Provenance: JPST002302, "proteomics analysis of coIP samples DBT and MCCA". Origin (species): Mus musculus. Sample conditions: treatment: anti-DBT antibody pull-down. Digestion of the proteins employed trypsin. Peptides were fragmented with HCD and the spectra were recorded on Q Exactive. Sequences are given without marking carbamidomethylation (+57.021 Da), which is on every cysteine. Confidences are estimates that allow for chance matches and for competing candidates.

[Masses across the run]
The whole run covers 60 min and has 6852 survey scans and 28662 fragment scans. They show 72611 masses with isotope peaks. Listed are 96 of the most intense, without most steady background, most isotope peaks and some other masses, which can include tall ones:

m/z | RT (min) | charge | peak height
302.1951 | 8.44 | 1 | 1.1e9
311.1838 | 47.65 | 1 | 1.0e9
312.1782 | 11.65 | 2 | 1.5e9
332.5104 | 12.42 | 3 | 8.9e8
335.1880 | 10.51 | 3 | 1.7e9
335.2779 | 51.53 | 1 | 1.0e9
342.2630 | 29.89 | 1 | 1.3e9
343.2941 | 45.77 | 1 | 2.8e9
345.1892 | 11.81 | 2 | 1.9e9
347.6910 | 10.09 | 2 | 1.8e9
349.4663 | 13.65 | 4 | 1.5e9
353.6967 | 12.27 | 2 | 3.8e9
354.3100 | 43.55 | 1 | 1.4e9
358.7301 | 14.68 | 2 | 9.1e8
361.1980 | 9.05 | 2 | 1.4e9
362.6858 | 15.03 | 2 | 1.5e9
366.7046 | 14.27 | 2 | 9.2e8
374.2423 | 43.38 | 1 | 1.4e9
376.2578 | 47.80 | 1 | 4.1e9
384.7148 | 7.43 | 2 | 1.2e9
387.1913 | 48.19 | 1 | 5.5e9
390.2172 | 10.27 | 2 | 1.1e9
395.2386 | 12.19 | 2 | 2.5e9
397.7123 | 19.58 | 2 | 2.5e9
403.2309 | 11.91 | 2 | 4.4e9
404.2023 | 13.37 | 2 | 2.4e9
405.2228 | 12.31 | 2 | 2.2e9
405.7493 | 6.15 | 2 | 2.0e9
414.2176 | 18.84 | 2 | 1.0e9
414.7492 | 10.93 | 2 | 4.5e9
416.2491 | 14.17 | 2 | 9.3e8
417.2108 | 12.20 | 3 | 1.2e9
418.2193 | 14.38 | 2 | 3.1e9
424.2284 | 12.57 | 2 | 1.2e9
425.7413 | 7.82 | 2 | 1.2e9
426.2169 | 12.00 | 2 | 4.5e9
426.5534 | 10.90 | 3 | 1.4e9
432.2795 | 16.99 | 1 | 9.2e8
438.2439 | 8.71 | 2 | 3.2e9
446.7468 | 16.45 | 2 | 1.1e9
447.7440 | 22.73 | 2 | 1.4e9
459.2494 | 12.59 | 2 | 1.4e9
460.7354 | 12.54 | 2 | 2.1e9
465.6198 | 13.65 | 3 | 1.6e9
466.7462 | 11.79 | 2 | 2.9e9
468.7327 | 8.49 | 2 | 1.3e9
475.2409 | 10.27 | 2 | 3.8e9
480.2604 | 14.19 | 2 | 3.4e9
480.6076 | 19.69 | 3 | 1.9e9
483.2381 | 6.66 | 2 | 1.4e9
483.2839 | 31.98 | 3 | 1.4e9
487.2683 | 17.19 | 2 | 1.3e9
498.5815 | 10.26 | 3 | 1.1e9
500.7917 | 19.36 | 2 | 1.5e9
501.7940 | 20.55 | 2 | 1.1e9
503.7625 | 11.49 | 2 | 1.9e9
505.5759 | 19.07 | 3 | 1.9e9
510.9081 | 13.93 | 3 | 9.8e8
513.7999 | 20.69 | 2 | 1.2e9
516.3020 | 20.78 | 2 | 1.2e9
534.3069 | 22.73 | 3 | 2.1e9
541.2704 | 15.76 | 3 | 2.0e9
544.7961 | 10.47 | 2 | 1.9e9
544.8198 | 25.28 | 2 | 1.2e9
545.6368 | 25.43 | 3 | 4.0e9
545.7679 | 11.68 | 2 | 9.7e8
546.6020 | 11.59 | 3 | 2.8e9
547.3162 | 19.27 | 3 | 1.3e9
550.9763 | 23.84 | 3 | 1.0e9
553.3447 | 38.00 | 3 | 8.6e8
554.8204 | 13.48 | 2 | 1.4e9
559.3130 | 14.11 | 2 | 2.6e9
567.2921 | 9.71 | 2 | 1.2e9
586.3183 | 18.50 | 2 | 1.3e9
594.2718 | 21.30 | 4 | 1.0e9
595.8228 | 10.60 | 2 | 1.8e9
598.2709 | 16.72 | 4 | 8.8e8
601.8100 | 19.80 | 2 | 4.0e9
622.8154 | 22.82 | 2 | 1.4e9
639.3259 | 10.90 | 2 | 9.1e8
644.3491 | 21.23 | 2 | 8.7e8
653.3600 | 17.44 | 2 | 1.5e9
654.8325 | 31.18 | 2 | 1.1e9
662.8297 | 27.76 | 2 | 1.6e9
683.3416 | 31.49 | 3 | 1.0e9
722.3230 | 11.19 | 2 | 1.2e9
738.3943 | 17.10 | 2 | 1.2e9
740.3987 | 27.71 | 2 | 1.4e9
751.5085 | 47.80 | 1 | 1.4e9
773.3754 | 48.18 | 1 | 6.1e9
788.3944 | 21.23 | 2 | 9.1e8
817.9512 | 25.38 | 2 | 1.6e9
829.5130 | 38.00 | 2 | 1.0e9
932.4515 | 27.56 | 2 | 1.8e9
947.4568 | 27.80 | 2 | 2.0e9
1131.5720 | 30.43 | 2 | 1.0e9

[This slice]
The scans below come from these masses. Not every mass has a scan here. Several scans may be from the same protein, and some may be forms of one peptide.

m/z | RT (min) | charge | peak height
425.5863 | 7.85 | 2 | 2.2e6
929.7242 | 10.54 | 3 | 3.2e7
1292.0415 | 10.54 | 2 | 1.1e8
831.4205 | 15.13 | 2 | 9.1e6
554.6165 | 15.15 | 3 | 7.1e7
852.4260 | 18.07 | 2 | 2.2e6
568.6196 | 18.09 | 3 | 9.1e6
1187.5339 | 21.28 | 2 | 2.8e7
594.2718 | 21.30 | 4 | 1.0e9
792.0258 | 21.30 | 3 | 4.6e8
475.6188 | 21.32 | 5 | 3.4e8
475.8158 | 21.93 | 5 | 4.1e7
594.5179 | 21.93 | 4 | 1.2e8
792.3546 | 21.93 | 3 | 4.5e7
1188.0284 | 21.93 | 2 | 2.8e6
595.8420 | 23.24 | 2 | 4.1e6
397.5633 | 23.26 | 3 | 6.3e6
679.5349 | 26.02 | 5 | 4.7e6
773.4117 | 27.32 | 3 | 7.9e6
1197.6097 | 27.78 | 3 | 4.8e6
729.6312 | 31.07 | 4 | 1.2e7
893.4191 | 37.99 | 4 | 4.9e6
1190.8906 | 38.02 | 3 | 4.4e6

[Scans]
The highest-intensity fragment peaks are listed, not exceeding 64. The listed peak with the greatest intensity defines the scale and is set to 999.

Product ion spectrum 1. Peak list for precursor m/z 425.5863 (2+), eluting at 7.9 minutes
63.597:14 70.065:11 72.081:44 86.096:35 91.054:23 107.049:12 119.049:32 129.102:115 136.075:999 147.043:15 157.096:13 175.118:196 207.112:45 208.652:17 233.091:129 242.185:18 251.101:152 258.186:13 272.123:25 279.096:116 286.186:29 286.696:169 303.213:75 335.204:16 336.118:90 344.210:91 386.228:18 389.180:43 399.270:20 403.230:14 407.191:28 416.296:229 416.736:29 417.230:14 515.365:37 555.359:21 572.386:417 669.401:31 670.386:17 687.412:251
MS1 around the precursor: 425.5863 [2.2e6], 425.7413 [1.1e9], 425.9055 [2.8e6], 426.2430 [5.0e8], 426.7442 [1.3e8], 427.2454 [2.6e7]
ID: no peptide assigned
Seems to contain ions of: YDGVIKR (2+), giving y1 175.118, b2 279.096, y2 303.213, b3 336.118, y3 416.296, y4 515.365, y5 572.386, y6 687.412

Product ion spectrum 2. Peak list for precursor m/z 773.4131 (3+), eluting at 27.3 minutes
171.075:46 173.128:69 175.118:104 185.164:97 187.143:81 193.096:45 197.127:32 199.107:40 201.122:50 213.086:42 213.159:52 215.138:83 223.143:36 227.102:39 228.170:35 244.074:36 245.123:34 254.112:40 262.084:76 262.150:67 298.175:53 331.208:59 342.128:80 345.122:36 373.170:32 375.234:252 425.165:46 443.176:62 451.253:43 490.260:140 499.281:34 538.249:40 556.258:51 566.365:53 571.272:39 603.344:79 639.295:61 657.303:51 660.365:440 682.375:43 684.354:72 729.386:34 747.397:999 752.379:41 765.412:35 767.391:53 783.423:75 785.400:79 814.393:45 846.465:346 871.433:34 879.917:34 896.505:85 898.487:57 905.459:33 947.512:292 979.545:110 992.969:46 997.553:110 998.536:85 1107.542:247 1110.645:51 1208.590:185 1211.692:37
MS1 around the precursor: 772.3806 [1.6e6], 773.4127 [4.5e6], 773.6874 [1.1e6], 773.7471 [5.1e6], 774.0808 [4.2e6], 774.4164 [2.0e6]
ID: unassigned

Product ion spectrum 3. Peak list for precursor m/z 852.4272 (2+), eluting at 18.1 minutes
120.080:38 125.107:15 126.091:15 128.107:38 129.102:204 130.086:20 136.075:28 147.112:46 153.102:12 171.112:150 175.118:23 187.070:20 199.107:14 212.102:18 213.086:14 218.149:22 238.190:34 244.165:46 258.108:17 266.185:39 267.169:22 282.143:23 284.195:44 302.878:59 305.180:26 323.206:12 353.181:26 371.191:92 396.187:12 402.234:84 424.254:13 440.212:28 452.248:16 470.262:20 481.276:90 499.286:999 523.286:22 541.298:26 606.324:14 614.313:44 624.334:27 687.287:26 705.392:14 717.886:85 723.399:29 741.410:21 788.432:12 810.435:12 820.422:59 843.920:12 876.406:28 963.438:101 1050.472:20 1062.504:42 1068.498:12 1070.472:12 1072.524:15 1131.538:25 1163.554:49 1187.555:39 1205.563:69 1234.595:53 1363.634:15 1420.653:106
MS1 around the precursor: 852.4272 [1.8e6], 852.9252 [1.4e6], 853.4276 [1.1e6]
ID: (ac)-LKGEATVSFDDPPSAK (leaning, 80%) or LK(ac)GEATVSFDDPPSAK (doubtful, 20%)
From: RNA-binding protein FUS (Fus, P56959)
Labelled peaks (best match): imm(F) 120.080, a1 128.107, y1-H2O 129.102, y1-NH3 130.086, y1 147.112, internal GE 187.070, internal DP 213.086, y2 218.149, internal GEA 258.108, b2-H2O 266.185, b2-NH3 267.169, internal PPS 282.143, b2 284.195, y3 305.180, b3-H2O 323.206, internal PPSA 353.181, y4 402.234, b4-H2O 452.248, b4 470.262, y5-H2O 481.276, y5 499.286, b5-H2O 523.286, b5 541.298, y6 614.313, b6-H2O 624.334, b7-H2O 723.399, b7 741.410, b8-H2O 810.435, y8 876.406, y9 963.438, y10 1062.504, b10-H2O 1072.524, y11 1163.554, b11-H2O 1187.555, b11 1205.563, y12 1234.595, y13 1363.634, y14 1420.653

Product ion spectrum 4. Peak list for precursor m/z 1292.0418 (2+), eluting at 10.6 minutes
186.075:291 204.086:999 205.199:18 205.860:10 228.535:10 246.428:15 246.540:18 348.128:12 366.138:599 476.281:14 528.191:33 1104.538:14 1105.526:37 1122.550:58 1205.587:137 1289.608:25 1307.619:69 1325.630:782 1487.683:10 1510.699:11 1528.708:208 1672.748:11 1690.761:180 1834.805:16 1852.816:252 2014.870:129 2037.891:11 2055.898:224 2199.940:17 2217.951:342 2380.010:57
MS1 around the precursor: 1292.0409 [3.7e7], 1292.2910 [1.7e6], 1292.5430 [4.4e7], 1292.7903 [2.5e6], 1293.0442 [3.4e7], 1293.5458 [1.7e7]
ID: unknown

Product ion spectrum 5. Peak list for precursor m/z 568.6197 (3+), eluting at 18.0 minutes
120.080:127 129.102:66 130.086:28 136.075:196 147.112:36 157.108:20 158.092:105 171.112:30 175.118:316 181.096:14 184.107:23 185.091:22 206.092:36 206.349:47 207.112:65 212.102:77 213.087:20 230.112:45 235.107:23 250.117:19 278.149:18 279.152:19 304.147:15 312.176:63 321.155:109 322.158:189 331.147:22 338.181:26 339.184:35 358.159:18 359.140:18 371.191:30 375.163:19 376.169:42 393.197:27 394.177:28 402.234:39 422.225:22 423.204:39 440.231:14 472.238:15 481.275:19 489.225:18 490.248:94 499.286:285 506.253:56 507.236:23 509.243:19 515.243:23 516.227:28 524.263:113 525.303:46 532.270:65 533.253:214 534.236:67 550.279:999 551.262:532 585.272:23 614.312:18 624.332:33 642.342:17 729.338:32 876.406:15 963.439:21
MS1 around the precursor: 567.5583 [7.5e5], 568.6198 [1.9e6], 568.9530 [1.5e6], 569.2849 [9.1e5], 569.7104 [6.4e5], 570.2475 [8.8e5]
ID: (ac)-LKGEATVSFDDPPSAK (leaning, 80%) or LK(ac)GEATVSFDDPPSAK (doubtful, 20%)
From: RNA-binding protein FUS (Fus, P56959)
Labelled peaks (best match): imm(F) 120.080, y1-H2O 129.102, y1-NH3 130.086, y1 147.112, b3^2 171.112, y4 402.234, y5-H2O 481.275, y5 499.286, y6 614.312, b6-H2O 624.332, b6 642.342, y7 729.338, y8 876.406, y9 963.439

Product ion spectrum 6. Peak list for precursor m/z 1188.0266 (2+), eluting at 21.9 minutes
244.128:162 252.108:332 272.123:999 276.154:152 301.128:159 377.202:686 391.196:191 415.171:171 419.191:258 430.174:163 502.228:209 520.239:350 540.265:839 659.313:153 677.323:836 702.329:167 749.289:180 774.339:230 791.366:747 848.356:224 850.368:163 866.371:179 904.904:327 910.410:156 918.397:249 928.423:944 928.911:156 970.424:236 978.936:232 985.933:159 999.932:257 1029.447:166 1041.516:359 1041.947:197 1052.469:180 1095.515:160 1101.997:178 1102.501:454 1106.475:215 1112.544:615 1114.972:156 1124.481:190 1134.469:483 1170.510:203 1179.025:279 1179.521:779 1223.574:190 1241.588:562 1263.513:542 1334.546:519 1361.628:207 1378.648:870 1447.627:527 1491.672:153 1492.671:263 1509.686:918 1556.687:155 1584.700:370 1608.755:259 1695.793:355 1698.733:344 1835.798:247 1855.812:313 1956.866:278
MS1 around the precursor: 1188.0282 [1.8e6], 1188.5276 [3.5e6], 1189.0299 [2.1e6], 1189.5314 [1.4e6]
ID: GDVFTCSVMHEALHNHYTQ(deam)K (confident, 99%)
Labelled peaks: a3 244.128, internal HN 252.108, b3 272.123, y2 276.154, internal HY 301.128, y3 377.202, a4 391.196, internal NHY 415.171, b4 419.191, b5-H2O 502.228, b5 520.239, y4 540.265, y5-H2O 659.313, y5 677.323, b7-H2O 749.289, y6-NH3 774.339, y6 791.366, b8-H2O 848.356, b8 866.371, y7-H2O 910.410, b16^2 918.397, y7 928.423, y16-NH3^2 970.424, y16^2 978.936, b17^2 999.932, y8 1041.516, b18-NH3^2 1041.947, y17^2 1052.469, y9-NH3 1095.515, y18^2 1101.997, y18^2 M+1 1102.501, a10 1106.475, y9 1112.544, b19^2 1114.972, b10 1134.469, prec-H2O^2 1179.025, prec-NH3^2 1179.521, y10-H2O 1223.574, y10 1241.588, b11 1263.513, b12 1334.546, y11-NH3 1361.628, y11 1378.648, b13 1447.627, y12-H2O 1491.672, y12-NH3 1492.671, y12 1509.686, a14 1556.687, b14 1584.700, y13 1608.755, y14 1695.793, b15 1698.733, b16 1835.798, y15 1855.812, y16 1956.866

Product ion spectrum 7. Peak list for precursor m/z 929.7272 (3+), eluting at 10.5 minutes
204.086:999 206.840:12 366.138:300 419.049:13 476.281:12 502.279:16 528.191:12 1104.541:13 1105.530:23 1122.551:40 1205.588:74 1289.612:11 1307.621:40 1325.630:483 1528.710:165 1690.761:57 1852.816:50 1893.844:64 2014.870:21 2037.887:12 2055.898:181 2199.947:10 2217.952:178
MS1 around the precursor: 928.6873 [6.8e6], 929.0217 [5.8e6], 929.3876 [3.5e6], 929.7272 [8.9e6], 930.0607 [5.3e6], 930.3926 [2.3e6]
ID: no reliable match

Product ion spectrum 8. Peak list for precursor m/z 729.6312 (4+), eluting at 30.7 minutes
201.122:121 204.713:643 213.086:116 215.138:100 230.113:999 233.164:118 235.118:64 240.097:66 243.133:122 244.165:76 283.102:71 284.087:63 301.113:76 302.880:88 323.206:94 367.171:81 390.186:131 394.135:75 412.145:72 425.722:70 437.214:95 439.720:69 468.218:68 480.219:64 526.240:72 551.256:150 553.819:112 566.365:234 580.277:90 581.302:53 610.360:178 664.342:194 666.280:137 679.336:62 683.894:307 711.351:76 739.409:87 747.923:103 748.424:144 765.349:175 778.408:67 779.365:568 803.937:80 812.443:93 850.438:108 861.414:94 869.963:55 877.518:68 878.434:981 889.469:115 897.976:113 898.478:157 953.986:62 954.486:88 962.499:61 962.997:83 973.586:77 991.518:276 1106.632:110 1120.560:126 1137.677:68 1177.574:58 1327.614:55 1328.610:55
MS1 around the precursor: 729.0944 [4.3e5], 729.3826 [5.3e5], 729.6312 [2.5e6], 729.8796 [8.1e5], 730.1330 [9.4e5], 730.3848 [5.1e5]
ID: LGEHNIN(deam)VLEGNEQFIDAANIIKHPK via the M+1 peak (fairly confident, 90%)
From: trypsin (Try10, Q792Z1)
Labelled peaks: internal LE-CO 215.138, internal HP 235.118, internal LE 243.133, y2 244.165, internal EGN-H2O 283.102, internal EGN 301.113, b7^2 390.186, b4 437.214, b8^2 439.720, internal HNIN(deam) 480.219, b5 551.256, y10^2 553.819, y11^2 610.360, b6 664.342, y12^2 683.894, y13-NH3^2 739.409, y13^2 747.923, y13^2 M+1 748.424, b7 779.365, y14-NH3^2 803.937, y14^2 812.443, a8 850.438, b8-NH3 861.414, b8 878.434, y16-NH3^2 889.469, y16^2 897.976, y16^2 M+1 898.478, y17-NH3^2 953.986, y17-NH3^2 M+1 954.486, y17^2 962.499, y17^2 M+1 962.997, b9 991.518, y10 1106.632, b10 1120.560, b11 1177.574

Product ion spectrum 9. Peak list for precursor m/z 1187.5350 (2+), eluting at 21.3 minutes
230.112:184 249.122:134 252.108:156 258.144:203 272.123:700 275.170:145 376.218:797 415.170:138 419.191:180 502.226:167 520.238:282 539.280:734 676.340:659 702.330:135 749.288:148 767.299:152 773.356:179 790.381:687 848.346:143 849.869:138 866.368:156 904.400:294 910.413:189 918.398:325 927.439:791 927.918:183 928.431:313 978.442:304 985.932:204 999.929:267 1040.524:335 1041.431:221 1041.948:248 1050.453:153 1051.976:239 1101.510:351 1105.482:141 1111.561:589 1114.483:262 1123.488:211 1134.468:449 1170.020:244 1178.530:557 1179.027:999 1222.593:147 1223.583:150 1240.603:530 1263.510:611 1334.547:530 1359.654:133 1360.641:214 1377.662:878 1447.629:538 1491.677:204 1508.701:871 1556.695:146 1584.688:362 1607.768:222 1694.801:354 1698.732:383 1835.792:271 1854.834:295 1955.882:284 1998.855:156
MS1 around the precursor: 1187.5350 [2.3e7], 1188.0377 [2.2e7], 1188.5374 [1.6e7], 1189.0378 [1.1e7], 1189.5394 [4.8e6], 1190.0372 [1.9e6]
Compared with scan 6, the neutral mass is about 0.98 Da lighter. Shared peaks include scan 6's b11, b12, b13, b14, b15, b16, b16^2 and b17^2. Moved by the same mass, divided by the ion's charge: scan 6's b19^2 to 1114.483, y2 to 275.170, y3 to 376.218, y4 to 539.280, y5 to 676.340.
ID: GDVFTCSVMHEALHNHYTQK (confident, 99%)
Labelled peaks: internal TQ 230.112, internal FT 249.122, internal HN 252.108, y2-NH3 258.144, b3 272.123, y2 275.170, y3 376.218, internal NHY 415.170, b4 419.191, b5-H2O 502.226, b5 520.238, y4 539.280, y5 676.340, b7-H2O 749.288, b7 767.299, y6-NH3 773.356, y6 790.381, b15^2 849.869, b8 866.368, y7-NH3 910.413, b16^2 918.398, y7 927.439, y15^2 927.918, y16^2 978.442, b17^2 999.929, y8 1040.524, b18-NH3^2 1041.948, b18^2 1050.453, y17^2 1051.976, y18^2 1101.510, b19-H2O^2 1105.482, y9 1111.561, b19^2 1114.483, b10 1134.468, prec-H2O^2 1178.530, prec-NH3^2 1179.027, y10-H2O 1222.593, y10-NH3 1223.583, y10 1240.603, b11 1263.510, b12 1334.547, y11-H2O 1359.654, y11-NH3 1360.641, y11 1377.662, b13 1447.629, y12-NH3 1491.677, y12 1508.701, a14 1556.695, b14 1584.688, y13 1607.768, y14 1694.801, b15 1698.732, b16 1835.792, y15 1854.834, y16 1955.882, b17 1998.855

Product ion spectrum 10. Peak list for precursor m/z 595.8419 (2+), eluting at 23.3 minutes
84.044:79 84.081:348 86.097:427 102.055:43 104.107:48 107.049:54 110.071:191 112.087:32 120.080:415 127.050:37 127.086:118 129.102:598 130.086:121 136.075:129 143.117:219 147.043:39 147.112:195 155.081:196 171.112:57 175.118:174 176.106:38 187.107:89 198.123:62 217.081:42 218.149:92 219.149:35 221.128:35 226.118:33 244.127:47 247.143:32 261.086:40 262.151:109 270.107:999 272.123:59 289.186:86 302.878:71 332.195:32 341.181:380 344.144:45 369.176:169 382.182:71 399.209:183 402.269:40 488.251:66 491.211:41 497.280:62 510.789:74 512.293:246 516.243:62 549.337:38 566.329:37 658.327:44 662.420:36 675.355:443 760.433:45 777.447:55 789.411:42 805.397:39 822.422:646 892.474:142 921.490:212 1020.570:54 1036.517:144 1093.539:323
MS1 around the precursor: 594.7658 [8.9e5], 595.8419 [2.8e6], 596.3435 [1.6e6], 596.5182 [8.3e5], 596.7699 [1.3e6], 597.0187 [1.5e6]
ID: GLKDDLFLAAK (confident, 99%)
From: Histone-lysine N-methyltransferase Smyd1 (Smyd1, P97443)
Labelled peaks: imm(K-NH3) 84.081, imm(L/I) 86.097, imm(F) 120.080, y1-H2O 129.102, y1-NH3 130.086, a2 143.117, y1 147.112, b2 171.112, y2 218.149, y3 289.186, internal FLA 332.195, internal DDL 344.144, y4 402.269, internal DDLF 491.211, y9^2 510.789, y5 549.337, y6 662.420, y7 777.447, b7 789.411, y8 892.474, y9 1020.570

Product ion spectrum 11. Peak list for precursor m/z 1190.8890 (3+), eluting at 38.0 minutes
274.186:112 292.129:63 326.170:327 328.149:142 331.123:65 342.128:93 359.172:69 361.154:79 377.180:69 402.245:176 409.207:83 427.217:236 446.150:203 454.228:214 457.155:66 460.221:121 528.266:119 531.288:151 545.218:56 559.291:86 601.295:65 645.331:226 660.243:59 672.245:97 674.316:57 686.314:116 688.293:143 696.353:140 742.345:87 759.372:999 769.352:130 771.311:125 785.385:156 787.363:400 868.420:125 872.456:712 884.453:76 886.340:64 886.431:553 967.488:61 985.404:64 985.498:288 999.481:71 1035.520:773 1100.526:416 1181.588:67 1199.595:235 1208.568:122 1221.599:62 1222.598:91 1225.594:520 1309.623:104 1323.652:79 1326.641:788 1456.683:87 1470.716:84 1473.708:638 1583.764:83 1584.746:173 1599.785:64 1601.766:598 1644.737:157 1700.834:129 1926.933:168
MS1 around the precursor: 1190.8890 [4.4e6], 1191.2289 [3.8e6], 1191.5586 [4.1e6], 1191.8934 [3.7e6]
ID: TPEVTCVVVDVSQDDPEVQFTW(kyn)YINNEQVR (fairly confident, 90%)
Labelled peaks: y2 274.186, internal TW(kyn) 292.129, internal PEV 326.170, b3 328.149, internal SQD 331.123, internal DPE 342.128, internal CVV 359.172, internal VTC 361.154, internal QFT 377.180, y3 402.245, b4-H2O 409.207, b4 427.217, internal SQDD 446.150, internal PEVQ 454.228, internal DDPE 457.155, internal VTCV 460.221, b5 528.266, y4 531.288, internal PEVQF 601.295, y5 645.331, internal PEVTCV 686.314, b6 688.293, y6-NH3 742.345, y6 759.372, b7-H2O 769.352, b7 787.363, b8-H2O 868.420, y7 872.456, b8 886.431, b9-H2O 967.488, b9 985.498, y8 1035.520, b10 1100.526, b11-H2O 1181.588, b11 1199.595, y9-NH3 1208.568, y9 1225.594, y10-NH3 1309.623, y10 1326.641, y11-NH3 1456.683, y11 1473.708, y12-H2O 1583.764, y12-NH3 1584.746, y12 1601.766, b15 1644.737, y13 1700.834, y15 1926.933

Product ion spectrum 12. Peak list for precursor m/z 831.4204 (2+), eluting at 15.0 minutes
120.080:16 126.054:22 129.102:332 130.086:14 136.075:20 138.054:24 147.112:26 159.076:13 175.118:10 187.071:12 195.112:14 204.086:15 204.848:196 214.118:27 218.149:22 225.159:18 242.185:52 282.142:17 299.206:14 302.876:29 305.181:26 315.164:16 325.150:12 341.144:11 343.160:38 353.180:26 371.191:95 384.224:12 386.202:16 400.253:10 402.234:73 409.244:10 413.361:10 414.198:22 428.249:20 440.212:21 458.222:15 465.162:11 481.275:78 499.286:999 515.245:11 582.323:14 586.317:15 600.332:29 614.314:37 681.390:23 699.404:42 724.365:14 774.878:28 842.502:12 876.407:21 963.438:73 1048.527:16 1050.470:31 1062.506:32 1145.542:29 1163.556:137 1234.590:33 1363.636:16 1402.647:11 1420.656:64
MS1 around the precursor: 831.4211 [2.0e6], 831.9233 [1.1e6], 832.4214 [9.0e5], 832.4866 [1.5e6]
ID: LKGEATVSFDDPPSAK (confident, 99%)
From: RNA-binding protein FUS (Fus, P56959)
Labelled peaks: imm(F) 120.080, y1-H2O 129.102, y1-NH3 130.086, y1 147.112, internal SA 159.076, internal GE 187.071, internal PP 195.112, y2 218.149, b2-NH3 225.159, b2 242.185, internal PPS 282.142, b3 299.206, y3 305.181, internal KGE 315.164, internal PPSA 353.180, y4-H2O 384.224, internal KGEA 386.202, a4 400.253, y4 402.234, b4 428.249, internal SFDD 465.162, b5-H2O 481.275, b5 499.286, b6-H2O 582.323, b6 600.332, y6 614.314, b7-H2O 681.390, b7 699.404, y15^2 774.878, y8 876.407, y9 963.438, b10 1048.527, y10 1062.506, b11-H2O 1145.542, b11 1163.556, y12 1234.590, y13 1363.636, y14-H2O 1402.647, y14 1420.656

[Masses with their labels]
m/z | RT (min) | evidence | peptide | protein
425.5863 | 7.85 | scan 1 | unassigned | -
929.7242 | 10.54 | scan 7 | unassigned | -
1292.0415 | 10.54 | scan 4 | unassigned | -
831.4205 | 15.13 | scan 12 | LKGEATVSFDDPPSAK | Fus
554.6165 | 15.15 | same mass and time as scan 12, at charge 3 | LKGEATVSFDDPPSAK | Fus
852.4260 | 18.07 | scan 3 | (ac)-LKGEATVSFDDPPSAK (site uncertain) | Fus
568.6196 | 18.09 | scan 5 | (ac)-LKGEATVSFDDPPSAK (site uncertain) | Fus
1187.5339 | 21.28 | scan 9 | GDVFTCSVMHEALHNHYTQK | -
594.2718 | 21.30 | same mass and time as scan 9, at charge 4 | GDVFTCSVMHEALHNHYTQK | -
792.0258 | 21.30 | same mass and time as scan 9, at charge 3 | GDVFTCSVMHEALHNHYTQK | -
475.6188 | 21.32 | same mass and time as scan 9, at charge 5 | GDVFTCSVMHEALHNHYTQK | -
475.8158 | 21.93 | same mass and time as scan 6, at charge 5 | GDVFTCSVMHEALHNHYTQ(deam)K | -
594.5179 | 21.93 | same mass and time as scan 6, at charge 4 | GDVFTCSVMHEALHNHYTQ(deam)K | -
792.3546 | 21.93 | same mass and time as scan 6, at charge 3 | GDVFTCSVMHEALHNHYTQ(deam)K | -
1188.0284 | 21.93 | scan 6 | GDVFTCSVMHEALHNHYTQ(deam)K | -
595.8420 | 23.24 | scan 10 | GLKDDLFLAAK | Smyd1
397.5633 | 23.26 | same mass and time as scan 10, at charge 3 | GLKDDLFLAAK | Smyd1
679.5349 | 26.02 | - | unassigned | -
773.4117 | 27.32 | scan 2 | unassigned | -
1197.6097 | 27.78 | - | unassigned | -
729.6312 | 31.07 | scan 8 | LGEHNIN(deam)VLEGNEQFIDAANIIKHPK via the M+1 peak | Try10
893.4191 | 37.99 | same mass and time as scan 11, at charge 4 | TPEVTCVVVDVSQDDPEVQFTW(kyn)YINNEQVR | -
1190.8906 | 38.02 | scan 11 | TPEVTCVVVDVSQDDPEVQFTW(kyn)YINNEQVR | -